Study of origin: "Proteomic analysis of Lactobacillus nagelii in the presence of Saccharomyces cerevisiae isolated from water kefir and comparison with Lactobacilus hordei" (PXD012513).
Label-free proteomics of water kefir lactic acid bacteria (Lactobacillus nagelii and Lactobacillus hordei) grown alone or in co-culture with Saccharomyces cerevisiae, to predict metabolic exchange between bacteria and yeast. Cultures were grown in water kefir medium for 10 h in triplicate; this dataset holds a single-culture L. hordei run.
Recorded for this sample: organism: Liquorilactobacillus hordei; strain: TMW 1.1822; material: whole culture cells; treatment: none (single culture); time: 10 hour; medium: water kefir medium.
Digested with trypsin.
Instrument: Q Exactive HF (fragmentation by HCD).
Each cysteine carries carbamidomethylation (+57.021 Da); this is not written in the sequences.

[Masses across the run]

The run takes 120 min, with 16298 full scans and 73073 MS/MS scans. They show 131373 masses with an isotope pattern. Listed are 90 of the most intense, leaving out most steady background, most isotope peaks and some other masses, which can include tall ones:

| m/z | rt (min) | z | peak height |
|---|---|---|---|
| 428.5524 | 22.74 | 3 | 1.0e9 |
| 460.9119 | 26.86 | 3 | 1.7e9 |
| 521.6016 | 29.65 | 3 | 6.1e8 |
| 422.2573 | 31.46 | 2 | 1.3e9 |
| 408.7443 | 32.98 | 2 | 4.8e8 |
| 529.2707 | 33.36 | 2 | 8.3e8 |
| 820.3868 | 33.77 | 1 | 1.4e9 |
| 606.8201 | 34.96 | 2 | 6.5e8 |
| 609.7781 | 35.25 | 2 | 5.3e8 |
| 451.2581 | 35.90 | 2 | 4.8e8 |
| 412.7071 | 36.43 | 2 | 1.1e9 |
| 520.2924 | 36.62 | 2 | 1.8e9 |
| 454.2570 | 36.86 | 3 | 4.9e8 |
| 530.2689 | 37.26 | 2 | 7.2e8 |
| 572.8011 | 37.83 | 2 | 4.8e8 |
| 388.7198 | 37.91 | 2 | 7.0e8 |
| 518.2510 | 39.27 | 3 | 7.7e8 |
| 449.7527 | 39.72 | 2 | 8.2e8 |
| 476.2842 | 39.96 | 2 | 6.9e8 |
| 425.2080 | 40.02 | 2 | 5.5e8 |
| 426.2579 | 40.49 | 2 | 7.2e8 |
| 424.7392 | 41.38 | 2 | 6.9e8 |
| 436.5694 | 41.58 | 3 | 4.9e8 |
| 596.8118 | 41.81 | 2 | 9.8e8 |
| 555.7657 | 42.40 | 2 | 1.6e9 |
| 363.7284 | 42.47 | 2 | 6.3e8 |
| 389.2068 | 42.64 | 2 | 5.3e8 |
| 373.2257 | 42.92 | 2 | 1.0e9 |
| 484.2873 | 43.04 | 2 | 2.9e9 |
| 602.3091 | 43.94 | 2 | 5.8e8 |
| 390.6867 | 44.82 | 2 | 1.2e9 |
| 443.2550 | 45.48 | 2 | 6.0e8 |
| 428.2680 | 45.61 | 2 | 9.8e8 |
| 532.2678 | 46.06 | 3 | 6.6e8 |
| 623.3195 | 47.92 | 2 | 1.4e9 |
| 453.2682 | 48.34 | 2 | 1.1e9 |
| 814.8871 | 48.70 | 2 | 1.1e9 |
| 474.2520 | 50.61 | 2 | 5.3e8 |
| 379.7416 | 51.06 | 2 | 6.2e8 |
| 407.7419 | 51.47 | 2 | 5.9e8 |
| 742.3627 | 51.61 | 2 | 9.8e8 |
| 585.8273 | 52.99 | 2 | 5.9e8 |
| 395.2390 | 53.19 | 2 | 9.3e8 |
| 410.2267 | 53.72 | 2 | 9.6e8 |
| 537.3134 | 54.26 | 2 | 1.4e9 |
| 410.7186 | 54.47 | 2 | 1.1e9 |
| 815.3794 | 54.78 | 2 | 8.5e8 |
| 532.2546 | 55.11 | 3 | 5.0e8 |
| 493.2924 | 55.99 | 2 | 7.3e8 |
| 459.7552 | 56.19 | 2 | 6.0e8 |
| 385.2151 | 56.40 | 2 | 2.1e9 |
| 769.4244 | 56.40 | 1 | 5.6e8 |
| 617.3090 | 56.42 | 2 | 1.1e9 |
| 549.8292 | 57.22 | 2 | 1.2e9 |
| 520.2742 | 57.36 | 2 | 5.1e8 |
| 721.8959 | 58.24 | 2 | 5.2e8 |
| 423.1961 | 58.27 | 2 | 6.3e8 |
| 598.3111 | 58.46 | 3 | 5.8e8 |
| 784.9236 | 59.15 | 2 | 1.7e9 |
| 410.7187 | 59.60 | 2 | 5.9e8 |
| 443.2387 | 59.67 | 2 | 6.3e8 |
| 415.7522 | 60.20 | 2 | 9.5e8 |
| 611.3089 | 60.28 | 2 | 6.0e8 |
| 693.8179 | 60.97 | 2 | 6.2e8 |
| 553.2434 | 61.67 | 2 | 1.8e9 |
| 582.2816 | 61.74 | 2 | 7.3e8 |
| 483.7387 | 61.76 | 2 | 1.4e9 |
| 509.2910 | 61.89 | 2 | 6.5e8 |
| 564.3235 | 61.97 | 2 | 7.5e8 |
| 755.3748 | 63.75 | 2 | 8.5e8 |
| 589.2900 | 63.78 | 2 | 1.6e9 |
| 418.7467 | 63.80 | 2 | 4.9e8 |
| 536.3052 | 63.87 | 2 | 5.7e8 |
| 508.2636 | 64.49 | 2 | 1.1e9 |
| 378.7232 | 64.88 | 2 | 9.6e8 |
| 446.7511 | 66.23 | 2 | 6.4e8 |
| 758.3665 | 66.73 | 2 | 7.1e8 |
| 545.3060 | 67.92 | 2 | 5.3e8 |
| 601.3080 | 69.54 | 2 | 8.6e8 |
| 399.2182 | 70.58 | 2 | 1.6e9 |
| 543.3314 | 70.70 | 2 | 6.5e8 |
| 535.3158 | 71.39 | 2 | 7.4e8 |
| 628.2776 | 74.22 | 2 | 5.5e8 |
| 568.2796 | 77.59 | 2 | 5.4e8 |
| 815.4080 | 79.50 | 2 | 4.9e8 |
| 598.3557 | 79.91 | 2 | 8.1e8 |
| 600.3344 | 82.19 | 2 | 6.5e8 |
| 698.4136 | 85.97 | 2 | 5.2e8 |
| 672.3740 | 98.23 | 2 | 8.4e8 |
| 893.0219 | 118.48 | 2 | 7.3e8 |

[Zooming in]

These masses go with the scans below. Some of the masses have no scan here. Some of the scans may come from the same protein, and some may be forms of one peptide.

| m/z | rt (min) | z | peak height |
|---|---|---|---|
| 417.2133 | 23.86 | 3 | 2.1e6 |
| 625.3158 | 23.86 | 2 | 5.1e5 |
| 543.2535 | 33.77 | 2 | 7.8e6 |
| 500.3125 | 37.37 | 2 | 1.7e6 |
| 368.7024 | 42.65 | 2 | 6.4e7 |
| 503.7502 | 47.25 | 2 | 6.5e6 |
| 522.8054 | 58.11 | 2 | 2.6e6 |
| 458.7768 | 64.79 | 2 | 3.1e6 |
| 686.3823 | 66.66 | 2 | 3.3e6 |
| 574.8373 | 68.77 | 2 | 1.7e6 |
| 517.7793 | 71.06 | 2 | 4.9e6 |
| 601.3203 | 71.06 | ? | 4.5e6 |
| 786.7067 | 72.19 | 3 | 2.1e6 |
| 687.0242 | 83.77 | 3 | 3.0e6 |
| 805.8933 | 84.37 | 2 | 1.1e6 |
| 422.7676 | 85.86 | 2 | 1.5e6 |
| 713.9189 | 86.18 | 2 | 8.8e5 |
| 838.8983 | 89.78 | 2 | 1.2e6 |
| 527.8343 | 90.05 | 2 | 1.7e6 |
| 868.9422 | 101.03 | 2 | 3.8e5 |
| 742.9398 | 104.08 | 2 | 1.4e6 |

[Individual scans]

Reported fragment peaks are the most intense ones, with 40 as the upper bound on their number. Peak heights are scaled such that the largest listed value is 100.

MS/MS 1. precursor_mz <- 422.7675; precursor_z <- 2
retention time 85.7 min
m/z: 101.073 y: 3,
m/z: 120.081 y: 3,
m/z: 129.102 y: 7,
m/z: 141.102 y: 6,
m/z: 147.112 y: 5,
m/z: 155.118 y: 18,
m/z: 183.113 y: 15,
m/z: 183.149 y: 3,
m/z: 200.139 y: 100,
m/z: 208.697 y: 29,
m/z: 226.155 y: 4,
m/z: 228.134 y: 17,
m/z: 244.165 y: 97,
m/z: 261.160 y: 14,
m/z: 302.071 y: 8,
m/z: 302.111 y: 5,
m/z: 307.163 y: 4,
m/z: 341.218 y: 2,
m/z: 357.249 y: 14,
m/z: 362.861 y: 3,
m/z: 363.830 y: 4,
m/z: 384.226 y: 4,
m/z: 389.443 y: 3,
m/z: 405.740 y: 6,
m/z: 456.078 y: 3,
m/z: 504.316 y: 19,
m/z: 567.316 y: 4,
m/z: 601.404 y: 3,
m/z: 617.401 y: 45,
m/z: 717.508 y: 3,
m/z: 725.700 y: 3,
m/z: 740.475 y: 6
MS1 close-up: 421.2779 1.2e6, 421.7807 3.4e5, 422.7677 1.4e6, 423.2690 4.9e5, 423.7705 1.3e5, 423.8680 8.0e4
Fragment annotation:
y(1) +K	147.112
y(2) +P	244.165
y(3) +L	357.249
y(4) +F	504.316
y(5) +L	617.401
b(2) +NI	228.134
b(3) +L	341.218
y(1)-H2O	129.102
y(2)-H2O	226.155
a(2)	200.139
internal LF	261.160
immonium F	120.081
Peptide: NILFLPK 99%

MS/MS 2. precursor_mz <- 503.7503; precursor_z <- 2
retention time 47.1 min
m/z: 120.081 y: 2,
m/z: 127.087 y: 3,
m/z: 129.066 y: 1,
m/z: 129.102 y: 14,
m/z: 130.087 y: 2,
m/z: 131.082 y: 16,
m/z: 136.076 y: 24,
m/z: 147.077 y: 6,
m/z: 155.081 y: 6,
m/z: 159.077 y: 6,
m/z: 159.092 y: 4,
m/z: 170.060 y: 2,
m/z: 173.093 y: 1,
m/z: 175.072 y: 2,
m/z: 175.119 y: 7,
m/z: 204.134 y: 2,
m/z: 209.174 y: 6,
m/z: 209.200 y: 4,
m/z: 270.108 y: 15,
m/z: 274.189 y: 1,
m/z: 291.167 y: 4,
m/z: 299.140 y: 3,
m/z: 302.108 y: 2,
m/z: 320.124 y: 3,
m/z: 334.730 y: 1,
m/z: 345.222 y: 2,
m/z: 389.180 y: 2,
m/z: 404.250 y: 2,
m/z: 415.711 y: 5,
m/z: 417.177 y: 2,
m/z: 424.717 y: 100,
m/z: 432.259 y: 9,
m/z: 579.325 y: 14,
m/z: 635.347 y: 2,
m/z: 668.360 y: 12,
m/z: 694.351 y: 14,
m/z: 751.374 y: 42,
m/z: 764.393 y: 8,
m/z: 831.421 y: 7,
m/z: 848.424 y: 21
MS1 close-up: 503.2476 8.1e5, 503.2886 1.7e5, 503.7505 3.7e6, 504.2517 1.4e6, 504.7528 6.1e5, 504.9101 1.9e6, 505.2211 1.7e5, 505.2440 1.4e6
Fragment annotation:
y(2) +GK	204.134
y(3) +S	291.167
y(4) +L	404.250
y(6) +YT	668.360
y(7) +Y	831.421
b(2) +SS	175.072
y(1)-H2O	129.102
y(1)-NH3	130.087
b(3)-H2O	320.124
a(2)	147.077
immonium Y	136.076
Peptide: SSYYTLSGK as its M+1 isotope 90%

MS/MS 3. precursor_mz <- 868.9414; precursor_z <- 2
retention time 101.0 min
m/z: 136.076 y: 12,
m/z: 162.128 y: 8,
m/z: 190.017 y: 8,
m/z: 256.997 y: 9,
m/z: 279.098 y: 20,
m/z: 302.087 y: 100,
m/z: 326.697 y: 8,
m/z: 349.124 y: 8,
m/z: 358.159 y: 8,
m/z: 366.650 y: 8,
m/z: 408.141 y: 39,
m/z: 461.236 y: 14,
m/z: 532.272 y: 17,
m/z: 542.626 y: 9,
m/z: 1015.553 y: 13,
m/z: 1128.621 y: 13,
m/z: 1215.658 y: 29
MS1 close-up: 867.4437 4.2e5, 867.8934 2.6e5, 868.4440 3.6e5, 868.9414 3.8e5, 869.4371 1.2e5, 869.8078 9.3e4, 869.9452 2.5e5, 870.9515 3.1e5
Fragment annotation:
y(4)	461.236
y(5) +A	532.272
y(10)	1128.621
y(11) +S	1215.658
b(2) +YD	279.098
b(3) +E	408.141
internal DEL	358.159
immonium Y	136.076
Peptide: YDELSLEQILAGEQK as its M+1 isotope 99%

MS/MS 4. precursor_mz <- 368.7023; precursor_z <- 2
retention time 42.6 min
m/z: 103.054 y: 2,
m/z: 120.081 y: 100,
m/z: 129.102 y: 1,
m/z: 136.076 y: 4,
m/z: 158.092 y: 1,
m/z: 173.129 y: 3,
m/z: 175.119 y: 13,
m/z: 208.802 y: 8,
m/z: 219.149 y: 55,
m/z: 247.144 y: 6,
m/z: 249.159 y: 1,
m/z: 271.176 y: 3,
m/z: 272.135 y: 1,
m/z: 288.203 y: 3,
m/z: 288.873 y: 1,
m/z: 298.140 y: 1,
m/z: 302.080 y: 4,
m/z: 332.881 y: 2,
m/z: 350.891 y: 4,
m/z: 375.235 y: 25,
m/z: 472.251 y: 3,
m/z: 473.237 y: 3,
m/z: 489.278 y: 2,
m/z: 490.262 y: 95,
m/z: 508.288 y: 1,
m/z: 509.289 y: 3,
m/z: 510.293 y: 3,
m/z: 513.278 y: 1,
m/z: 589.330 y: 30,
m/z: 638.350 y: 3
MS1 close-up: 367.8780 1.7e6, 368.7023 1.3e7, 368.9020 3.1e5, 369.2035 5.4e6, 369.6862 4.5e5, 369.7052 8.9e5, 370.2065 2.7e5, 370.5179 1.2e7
Fragment annotation:
y(5)	490.262
y(6) +V	589.330
b(2) +FV	247.144
y(1)-H2O	129.102
y(5)-H2O	472.251
y(5)-NH3	473.237
a(2)	219.149
immonium F	120.081
Peptide: FVNGATK 40%; alternatively another sequence or form 60%

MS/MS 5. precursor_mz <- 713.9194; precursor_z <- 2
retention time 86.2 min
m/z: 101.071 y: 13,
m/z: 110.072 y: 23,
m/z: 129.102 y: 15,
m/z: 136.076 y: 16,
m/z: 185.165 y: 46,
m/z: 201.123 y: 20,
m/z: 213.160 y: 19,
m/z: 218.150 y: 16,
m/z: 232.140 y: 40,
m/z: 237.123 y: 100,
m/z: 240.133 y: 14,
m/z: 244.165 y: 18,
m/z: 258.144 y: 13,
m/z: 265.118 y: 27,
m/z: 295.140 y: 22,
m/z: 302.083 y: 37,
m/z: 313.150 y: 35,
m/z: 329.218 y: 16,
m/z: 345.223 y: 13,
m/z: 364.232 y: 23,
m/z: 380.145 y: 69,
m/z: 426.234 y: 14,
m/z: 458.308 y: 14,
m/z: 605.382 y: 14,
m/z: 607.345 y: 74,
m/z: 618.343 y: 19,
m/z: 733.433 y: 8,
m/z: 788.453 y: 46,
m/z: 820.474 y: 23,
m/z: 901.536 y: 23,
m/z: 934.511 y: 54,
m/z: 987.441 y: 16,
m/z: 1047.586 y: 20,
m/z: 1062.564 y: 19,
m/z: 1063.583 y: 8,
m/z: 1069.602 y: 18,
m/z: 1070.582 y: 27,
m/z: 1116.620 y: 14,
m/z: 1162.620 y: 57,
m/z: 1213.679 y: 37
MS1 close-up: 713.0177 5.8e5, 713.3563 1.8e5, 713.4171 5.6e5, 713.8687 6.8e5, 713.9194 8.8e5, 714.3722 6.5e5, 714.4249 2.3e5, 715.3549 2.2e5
Fragment annotation:
y(2) +AK	218.150
y(6)	618.343
y(8) +GI	788.453
y(9) +L	901.536
y(11) +SQ	1116.620
y(12) +P	1213.679
y(12)++	607.345
b(2) +VI	213.160
y(1)-H2O	129.102
y(2)-NH3	201.123
a(2)	185.165
internal PSQ-H2O	295.140
internal PSQ	313.150
internal IPSQ	426.234
immonium Q	101.071
Peptide: VIPSQLGITLADAK as its M+1 isotope 90%

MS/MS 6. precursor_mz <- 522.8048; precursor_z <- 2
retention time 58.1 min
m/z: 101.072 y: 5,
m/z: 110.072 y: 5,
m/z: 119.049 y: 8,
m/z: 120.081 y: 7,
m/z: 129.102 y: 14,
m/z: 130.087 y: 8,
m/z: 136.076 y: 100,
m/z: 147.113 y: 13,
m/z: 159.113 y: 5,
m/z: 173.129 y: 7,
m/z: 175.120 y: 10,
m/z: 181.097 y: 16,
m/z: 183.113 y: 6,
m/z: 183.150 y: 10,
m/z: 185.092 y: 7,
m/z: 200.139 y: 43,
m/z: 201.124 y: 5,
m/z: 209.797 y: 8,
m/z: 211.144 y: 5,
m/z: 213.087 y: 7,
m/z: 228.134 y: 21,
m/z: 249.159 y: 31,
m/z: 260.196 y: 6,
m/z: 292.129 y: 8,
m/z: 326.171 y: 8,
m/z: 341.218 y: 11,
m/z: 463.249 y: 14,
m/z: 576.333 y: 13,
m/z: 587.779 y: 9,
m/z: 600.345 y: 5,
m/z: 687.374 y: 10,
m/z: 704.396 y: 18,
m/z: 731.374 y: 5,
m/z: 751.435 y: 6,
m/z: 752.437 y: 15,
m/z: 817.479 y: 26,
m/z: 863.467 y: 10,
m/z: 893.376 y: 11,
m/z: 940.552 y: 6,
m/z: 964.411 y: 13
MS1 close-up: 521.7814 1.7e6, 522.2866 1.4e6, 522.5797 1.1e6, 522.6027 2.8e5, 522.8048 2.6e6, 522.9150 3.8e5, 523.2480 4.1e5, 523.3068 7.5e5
Fragment annotation:
y(1) +K	147.113
y(4) +STQ	463.249
y(5) +I	576.333
y(6) +Q	704.396
y(7) +I	817.479
b(2) +NL	228.134
b(3) +I	341.218
y(1)-H2O	129.102
y(1)-NH3	130.087
y(6)-NH3	687.374
b(7)-H2O	752.437
a(2)	200.139
immonium Q	101.072
Peptide: NLIQISTQK 99%

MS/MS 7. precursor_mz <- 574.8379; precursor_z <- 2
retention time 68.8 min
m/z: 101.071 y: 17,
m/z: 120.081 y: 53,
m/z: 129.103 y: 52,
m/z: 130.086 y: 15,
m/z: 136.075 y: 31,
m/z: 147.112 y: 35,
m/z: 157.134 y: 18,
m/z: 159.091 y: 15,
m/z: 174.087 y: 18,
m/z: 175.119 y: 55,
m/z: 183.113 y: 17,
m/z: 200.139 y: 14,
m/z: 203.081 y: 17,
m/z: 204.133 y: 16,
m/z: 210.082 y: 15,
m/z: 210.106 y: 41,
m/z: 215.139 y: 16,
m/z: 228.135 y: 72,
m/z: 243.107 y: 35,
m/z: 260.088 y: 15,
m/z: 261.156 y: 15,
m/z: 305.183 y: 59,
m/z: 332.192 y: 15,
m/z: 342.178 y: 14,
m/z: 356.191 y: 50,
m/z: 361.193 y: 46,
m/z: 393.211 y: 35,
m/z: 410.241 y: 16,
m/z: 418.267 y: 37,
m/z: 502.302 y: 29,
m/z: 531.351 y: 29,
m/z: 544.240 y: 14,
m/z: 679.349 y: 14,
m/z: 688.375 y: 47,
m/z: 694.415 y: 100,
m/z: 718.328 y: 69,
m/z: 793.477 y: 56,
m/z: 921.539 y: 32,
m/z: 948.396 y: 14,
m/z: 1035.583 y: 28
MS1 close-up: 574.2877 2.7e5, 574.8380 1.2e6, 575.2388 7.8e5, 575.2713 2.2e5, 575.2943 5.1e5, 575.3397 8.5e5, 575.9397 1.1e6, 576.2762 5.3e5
Fragment annotation:
y(1) +K	147.112
y(2) +G	204.133
y(3) +T	305.183
y(4) +I	418.267
y(5) +L	531.351
y(6) +Y	694.415
y(7) +V	793.477
y(8) +Q	921.539
y(9) +N	1035.583
b(2) +IN	228.135
b(3) +Q	356.191
y(1)-H2O	129.103
y(1)-NH3	130.086
a(2)	200.139
internal IT	215.139
internal NQ	243.107
internal NQV	342.178
immonium Q	101.071
immonium Y	136.075
Peptide: INQVYLITGK 99%

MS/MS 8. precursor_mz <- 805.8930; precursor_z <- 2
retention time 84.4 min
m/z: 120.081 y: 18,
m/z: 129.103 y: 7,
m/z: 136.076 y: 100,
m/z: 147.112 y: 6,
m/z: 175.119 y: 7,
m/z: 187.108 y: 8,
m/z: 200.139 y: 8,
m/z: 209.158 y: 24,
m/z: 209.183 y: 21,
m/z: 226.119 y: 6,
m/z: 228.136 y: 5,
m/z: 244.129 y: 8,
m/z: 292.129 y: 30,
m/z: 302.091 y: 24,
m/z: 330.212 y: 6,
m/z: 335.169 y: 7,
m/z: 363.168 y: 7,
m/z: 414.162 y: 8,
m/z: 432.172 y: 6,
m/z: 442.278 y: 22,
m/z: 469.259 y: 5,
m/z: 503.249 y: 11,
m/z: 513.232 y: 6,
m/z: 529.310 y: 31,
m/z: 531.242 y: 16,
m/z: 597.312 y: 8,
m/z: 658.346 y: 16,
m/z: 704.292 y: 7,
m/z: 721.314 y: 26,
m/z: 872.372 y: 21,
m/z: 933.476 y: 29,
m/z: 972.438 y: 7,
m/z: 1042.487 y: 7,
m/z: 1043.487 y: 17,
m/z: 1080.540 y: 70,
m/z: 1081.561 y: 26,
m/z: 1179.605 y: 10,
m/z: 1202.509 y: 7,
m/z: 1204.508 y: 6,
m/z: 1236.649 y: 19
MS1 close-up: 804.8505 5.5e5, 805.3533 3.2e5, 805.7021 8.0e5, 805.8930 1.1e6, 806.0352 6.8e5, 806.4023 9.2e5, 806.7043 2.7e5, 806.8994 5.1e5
Fragment annotation:
y(1) +R	175.119
y(4) +PGI	442.278
y(5) +S	529.310
y(6) +E	658.346
y(8) +QF	933.476
y(9) +F	1080.540
y(10) +V	1179.605
y(11) +G	1236.649
b(5)	432.172
b(6) +V	531.242
b(5)-H2O	414.162
b(6)-H2O	513.232
a(6)	503.249
immonium F	120.081
Peptide: ADTSGVFQFESPGIR 99%
Probably co-isolated: GVSYCAVCDGAFFR, 2+, precursor 804.85. Ions: b(3) 244.129, y(3) 469.259, y(5) 597.312, y(7) 872.372, y(10) 1202.509

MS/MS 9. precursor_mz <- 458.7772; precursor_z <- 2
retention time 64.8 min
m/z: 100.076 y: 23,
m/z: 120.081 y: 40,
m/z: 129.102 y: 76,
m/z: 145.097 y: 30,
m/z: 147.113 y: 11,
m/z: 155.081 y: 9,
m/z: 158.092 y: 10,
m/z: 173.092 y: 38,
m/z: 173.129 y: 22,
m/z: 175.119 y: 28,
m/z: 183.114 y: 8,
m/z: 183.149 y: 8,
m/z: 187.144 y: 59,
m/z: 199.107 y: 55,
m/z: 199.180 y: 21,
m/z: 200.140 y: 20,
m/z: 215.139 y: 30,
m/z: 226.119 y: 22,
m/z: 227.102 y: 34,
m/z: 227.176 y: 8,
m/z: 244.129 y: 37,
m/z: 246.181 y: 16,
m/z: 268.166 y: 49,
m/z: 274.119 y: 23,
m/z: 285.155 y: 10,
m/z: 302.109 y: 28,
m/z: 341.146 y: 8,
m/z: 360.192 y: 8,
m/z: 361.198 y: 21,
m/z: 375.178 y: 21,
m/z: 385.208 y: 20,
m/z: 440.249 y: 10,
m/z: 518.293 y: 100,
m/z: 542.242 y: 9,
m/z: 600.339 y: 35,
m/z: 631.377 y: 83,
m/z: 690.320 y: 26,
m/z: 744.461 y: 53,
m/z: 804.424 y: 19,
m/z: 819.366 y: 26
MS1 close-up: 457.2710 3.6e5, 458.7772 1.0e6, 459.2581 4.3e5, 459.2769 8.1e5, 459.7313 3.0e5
Fragment annotation:
y(1) +K	147.113
y(5)	518.293
y(6) +L	631.377
y(7) +L	744.461
b(2) +AT	173.092
y(1)-H2O	129.102
b(2)-H2O	155.081
b(3)-H2O	268.166
a(2)	145.097
internal LGN	285.155
Peptide: ATLLGNLSK 99%

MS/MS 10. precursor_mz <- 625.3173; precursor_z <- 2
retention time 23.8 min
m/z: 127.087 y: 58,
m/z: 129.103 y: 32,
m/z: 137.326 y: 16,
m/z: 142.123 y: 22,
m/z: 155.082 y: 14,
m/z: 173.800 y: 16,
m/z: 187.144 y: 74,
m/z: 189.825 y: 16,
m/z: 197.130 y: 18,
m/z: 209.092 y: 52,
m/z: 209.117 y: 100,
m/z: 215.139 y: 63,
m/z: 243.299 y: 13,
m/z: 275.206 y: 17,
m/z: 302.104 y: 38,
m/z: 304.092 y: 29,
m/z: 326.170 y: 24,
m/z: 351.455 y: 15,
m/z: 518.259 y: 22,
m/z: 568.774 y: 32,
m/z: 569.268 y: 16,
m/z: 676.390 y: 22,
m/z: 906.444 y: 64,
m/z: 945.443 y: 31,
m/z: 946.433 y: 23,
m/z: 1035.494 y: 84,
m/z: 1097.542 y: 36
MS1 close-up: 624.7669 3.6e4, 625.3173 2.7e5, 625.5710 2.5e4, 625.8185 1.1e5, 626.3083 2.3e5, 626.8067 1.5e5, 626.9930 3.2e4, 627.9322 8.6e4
Fragment annotation:
y(2) +KK	275.206
y(6)	676.390
y(8) +DD	906.444
y(9) +E	1035.494
y(9)++	518.259
y(10)++ +T	568.774
b(2) +LT	215.139
y(1)-H2O	129.103
b(2)-H2O	197.130
b(3)-H2O	326.170
a(2)	187.144
Peptide: LTEDDSSNIKK 95%

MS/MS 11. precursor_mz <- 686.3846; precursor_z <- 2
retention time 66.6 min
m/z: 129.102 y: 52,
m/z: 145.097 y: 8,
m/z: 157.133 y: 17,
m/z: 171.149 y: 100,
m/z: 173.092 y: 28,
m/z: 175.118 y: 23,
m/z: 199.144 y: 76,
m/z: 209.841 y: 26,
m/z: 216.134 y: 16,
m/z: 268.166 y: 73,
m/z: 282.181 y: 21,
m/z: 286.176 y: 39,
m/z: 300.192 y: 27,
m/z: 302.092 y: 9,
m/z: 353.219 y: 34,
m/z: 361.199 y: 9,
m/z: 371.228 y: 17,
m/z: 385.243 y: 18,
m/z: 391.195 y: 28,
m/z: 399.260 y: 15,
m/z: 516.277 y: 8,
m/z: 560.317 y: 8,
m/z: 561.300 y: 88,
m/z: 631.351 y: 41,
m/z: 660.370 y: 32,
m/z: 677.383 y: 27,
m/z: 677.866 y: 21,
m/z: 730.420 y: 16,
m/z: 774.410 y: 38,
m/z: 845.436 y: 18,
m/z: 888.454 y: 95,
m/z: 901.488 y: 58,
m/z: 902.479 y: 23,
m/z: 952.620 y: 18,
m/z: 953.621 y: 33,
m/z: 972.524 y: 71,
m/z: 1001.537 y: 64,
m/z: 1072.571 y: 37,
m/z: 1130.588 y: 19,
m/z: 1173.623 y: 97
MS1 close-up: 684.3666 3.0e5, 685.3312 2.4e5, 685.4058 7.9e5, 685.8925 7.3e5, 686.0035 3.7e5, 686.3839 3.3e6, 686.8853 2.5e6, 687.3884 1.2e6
Fragment annotation:
y(1) +R	175.118
y(3) +SE	391.195
y(5) +GL	561.300
y(6) +V	660.370
y(7) +N	774.410
y(8) +N	888.454
y(9) +L	1001.537
y(10) +A	1072.571
y(11) +T	1173.623
b(2) +VV	199.144
b(3) +T	300.192
b(4) +A	371.228
b(3)-H2O	282.181
b(4)-H2O	353.219
a(2)	171.149
p-H2O++	677.383
p-NH3++	677.866
internal VTAL	385.243
Peptide: VVTALNNVGLSER 99%
Probably co-isolated: ATLIAGNVATAAAAR, 2+, precursor 685.89. Ions: b(2) 173.092, b(3) 286.176, b(4) 399.260, y(6) 560.317, y(7) 631.351, y(8) 730.420, y(10) 901.488, y(11) 972.524

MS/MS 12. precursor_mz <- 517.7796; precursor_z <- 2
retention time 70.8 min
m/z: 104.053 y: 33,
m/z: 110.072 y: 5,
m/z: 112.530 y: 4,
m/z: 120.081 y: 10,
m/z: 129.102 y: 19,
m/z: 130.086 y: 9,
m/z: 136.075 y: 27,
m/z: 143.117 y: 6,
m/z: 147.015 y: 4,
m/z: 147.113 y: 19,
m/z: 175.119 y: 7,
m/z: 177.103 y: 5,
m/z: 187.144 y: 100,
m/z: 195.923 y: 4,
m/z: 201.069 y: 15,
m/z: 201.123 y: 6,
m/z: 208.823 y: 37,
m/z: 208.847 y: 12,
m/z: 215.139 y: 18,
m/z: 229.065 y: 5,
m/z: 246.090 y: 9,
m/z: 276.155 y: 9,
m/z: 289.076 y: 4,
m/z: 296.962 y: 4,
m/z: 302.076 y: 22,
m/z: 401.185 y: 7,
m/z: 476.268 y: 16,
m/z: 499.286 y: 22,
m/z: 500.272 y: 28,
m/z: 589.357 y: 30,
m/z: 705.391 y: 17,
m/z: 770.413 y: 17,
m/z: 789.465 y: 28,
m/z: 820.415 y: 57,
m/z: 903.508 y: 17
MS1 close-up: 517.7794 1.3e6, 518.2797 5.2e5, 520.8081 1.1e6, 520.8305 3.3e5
Fragment annotation:
y(1) +K	147.113
y(2) +E	276.155
y(4) +SL	476.268
y(5) +I	589.357
y(7) +SL	789.465
y(8) +N	903.508
b(2) +MN	246.090
y(1)-H2O	129.102
y(1)-NH3	130.086
b(2)-NH3	229.065
immonium M	104.053
Peptide: MNSLISLEK 99%

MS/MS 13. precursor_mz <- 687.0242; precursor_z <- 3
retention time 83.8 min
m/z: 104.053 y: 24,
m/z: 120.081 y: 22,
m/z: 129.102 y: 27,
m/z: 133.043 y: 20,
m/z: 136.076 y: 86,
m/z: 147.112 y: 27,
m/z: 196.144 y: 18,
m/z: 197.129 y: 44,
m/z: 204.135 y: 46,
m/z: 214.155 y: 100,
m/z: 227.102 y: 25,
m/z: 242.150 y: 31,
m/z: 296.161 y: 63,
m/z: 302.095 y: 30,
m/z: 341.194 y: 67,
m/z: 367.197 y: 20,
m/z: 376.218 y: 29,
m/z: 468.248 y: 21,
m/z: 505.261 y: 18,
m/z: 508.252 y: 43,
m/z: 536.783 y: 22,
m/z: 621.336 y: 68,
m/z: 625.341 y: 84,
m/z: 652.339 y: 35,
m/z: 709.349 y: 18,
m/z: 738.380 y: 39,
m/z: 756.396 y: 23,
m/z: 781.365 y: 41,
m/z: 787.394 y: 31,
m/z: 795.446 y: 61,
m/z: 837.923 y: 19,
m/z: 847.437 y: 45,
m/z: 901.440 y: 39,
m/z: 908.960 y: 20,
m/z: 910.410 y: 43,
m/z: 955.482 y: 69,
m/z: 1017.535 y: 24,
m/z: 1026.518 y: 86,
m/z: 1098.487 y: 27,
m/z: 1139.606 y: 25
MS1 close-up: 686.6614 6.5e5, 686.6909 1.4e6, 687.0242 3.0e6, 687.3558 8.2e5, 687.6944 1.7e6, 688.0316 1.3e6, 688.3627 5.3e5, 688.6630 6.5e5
Fragment annotation:
y(1) +K	147.112
y(2) +G	204.135
y(3) +H	341.194
y(6) +GNI	625.341
y(8) +GI	795.446
y(9) +C	955.482
y(10) +A	1026.518
y(11) +L	1139.606
y(13)++ +DY	709.349
y(15)++ +GV	787.394
y(16)++ +T	837.923
y(18)++ +AA	908.960
b(2) +QI	242.150
b(8)	756.396
y(1)-H2O	129.102
b(3)-NH3	296.161
b(4)-NH3	367.197
b(5)-NH3	468.248
b(8)-H2O	738.380
b(9)-H2O	901.440
a(2)	214.155
immonium C(cam)	133.043
immonium Y	136.076
Peptide: QIAATGVDYLACGIGNIHGK as its M+1 isotope 90%
Probably co-isolated: ELHQIPEIGMEEFETQK, 3+, precursor 686.67. Ions: y(3) 376.218, y(4) 505.261, b(4) 508.252, b(5) 621.336, b(7) 847.437, y(7) 910.410, b(9) 1017.535

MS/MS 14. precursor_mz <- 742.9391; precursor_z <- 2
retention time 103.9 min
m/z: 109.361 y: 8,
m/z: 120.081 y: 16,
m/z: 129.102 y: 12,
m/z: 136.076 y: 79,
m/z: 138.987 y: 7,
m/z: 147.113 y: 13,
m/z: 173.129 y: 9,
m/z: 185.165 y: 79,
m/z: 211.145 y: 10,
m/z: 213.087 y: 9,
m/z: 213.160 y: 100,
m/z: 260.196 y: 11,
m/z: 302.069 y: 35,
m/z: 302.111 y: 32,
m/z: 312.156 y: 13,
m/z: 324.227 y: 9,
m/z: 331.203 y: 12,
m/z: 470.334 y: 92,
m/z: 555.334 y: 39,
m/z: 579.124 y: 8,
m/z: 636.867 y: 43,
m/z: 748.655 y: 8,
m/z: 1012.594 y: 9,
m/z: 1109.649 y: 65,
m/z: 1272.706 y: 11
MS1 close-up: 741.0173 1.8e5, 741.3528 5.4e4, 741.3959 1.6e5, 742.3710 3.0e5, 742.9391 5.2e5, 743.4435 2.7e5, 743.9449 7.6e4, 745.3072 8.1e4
Fragment annotation:
y(1) +K	147.113
y(2) +L	260.196
y(4) +PI	470.334
y(9)	1012.594
y(10) +P	1109.649
y(10)++	555.334
y(11) +Y	1272.706
y(11)++	636.867
b(2) +IV	213.160
y(1)-H2O	129.102
a(2)	185.165
internal IP	211.145
internal PD	213.087
internal LIP	324.227
immonium Y	136.076
Peptide: IVYPDNSLIPILK 99%

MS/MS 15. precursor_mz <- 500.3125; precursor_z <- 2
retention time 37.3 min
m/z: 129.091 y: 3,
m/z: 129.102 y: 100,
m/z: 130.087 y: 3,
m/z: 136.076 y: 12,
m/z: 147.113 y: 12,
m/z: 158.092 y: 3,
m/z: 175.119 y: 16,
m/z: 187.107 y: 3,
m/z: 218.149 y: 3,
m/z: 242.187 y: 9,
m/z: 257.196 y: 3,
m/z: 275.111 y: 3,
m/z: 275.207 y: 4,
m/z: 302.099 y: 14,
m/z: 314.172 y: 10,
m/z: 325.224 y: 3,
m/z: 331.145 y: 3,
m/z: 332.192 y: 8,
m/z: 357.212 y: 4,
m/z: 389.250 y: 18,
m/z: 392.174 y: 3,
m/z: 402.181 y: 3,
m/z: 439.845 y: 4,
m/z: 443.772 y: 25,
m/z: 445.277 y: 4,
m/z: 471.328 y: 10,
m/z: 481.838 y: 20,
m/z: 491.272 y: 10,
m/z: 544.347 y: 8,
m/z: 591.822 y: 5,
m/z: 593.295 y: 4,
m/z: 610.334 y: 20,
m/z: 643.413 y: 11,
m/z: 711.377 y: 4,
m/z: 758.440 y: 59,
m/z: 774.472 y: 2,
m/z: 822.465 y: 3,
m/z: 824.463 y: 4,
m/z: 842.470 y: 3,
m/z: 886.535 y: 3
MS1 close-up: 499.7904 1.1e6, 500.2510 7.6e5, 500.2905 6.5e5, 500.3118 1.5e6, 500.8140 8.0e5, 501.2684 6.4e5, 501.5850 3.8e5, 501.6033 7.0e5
Fragment annotation:
y(1) +K	147.113
y(2) +A	218.149
y(3) +N	332.192
y(4) +I	445.277
y(5) +V	544.347
y(6) +V	643.413
y(7) +D	758.440
y(8) +K	886.535
y(8)++	443.772
b(2) +IK	242.187
b(3) +D	357.212
y(1)-H2O	129.102
y(1)-NH3	130.087
internal DVV	314.172
Peptide: IKDVVINAK 99%

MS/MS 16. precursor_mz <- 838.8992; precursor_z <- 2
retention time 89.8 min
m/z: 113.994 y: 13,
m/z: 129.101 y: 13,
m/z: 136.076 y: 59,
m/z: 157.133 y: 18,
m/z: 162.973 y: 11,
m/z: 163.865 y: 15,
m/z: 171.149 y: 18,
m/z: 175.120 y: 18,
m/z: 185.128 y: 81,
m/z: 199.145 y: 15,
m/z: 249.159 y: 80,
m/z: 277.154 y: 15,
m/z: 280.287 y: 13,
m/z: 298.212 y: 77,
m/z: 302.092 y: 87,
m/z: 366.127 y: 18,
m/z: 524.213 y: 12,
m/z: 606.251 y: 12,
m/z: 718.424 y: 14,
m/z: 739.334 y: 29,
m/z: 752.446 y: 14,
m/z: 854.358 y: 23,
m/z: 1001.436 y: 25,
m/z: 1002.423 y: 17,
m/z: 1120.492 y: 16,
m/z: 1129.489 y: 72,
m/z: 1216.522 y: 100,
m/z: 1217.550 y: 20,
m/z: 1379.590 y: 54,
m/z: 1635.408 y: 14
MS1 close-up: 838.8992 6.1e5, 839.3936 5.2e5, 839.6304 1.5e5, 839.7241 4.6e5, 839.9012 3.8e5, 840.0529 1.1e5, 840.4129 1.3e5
Fragment annotation:
y(1) +R	175.120
y(6)	739.334
y(7) +D	854.358
y(8) +F	1001.436
y(10) +GA	1129.489
y(11) +S	1216.522
y(12) +Y	1379.590
b(2) +AL	185.128
b(3) +I	298.212
a(2)	157.133
internal IY-CO	249.159
internal IY	277.154
immonium Y	136.076
Peptide: ALIYSGAFDSFSENR 99%

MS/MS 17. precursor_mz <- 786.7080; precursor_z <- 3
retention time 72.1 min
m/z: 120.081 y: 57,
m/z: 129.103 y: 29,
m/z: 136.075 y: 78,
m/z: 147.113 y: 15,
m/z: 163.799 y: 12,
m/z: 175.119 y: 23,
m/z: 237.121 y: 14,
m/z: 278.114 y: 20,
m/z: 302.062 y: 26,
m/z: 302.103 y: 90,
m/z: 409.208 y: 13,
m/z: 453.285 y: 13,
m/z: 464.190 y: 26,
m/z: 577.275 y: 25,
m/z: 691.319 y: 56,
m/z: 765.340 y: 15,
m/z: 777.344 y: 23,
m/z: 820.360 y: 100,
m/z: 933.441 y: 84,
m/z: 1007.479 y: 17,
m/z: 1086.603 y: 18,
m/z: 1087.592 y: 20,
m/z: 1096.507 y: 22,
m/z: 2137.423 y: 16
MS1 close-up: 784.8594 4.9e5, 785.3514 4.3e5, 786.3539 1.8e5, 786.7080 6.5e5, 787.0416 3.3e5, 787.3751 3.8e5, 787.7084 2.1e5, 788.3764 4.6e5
Fragment annotation:
y(1) +R	175.119
y(3) +CE	464.190
y(4) +L	577.275
y(5) +N	691.319
y(6) +E	820.360
y(7) +L	933.441
y(8) +Y	1096.507
b(2) +YN	278.114
immonium Y	136.075
Peptide: YNKPQEISTNSYLENLCER 90%

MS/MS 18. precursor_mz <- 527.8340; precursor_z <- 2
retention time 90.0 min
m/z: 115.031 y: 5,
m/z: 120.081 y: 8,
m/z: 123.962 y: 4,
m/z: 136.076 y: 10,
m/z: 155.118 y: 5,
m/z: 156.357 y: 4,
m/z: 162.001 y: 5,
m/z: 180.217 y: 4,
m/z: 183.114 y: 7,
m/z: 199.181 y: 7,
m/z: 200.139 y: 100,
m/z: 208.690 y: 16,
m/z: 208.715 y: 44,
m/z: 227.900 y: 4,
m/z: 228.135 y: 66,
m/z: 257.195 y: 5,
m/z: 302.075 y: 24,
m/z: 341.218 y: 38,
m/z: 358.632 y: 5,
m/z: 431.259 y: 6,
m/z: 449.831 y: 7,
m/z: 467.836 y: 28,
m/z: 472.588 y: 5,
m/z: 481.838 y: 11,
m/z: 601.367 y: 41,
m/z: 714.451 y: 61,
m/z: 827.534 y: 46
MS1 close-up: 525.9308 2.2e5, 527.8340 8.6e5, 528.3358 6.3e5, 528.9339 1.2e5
Fragment annotation:
y(4)	431.259
y(6) +GL	601.367
y(7) +I	714.451
y(8) +I	827.534
b(2) +NL	228.135
b(3) +I	341.218
a(2)	200.139
Peptide: NLIIGLGNIK 90%

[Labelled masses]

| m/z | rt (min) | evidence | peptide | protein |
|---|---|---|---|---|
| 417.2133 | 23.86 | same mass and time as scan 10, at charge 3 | LTEDDSSNIKK | DNA polymerase III subunit alpha (A0A3Q8CDC3) |
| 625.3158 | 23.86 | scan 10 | LTEDDSSNIKK | DNA polymerase III subunit alpha (A0A3Q8CDC3) |
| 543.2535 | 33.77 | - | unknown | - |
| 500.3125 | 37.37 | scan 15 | IKDVVINAK | DNA polymerase III subunit alpha (A0A3Q8CDC3) |
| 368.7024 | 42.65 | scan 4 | FVNGATK (only a guess) | DNA polymerase III subunit alpha (A0A3Q8CDC3), if the peptide is right |
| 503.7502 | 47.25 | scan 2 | SSYYTLSGK as its M+1 isotope | DNA polymerase III subunit alpha (A0A3Q8CDC3) |
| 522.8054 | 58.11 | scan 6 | NLIQISTQK | DNA polymerase III subunit alpha (A0A3Q8CDC3) |
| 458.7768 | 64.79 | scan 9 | ATLLGNLSK | DNA polymerase III subunit alpha (A0A3Q8CDC3) |
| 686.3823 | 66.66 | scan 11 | VVTALNNVGLSER | Spermidine/putrescine ABC transporter ATP-binding protein (A0A3S6QSV3) |
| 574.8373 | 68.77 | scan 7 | INQVYLITGK | DNA polymerase III subunit alpha (A0A3Q8CDC3) |
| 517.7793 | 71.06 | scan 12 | MNSLISLEK | Spermidine/putrescine ABC transporter ATP-binding protein (A0A3S6QSV3) |
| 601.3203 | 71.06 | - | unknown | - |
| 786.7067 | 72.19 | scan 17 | YNKPQEISTNSYLENLCER | DNA polymerase III subunit alpha (A0A3Q8CDC3) |
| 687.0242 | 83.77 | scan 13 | QIAATGVDYLACGIGNIHGK as its M+1 isotope | Fructose-1,6-bisphosphate aldolase, class II (A0A3Q8CKL4) |
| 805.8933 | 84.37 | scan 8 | ADTSGVFQFESPGIR | DNA polymerase III subunit alpha (A0A3Q8CDC3) |
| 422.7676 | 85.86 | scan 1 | NILFLPK | Spermidine/putrescine ABC transporter ATP-binding protein (A0A3S6QSV3) |
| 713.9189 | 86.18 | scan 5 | VIPSQLGITLADAK as its M+1 isotope | DNA polymerase III subunit alpha (A0A3Q8CDC3) |
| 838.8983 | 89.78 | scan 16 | ALIYSGAFDSFSENR | DNA polymerase III subunit alpha (A0A3Q8CDC3) |
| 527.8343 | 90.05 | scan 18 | NLIIGLGNIK | DNA polymerase III subunit alpha (A0A3Q8CDC3) |
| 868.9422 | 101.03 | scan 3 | YDELSLEQILAGEQK as its M+1 isotope | DNA polymerase III subunit alpha (A0A3Q8CDC3) |
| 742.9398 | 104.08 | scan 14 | IVYPDNSLIPILK | DNA polymerase III subunit alpha (A0A3Q8CDC3) |

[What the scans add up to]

- Scans 1, 11 and 12: 3 peptides of Spermidine/putrescine ABC transporter ATP-binding protein (BSQ49_12655, A0A3S6QSV3, Liquorilactobacillus hordei). These scans cover residues 1-9, 114-126 and 148-154 of its 216 residues.
- Scans 2, 3, 5, 6, 7, 8, 9, 10, 14, 15, 16, 17 and 18: 13 peptides of DNA polymerase III subunit alpha (BSQ49_06455, A0A3Q8CDC3, Liquorilactobacillus hordei). These scans cover residues 21-29, 89-97, 274-292, 450-463, 586-600, 642-654, 795-803, 805-814, 856-879, 904-918, 1003-1012 and 1045-1055 of its 1115 residues. Scan 4 may belong here too.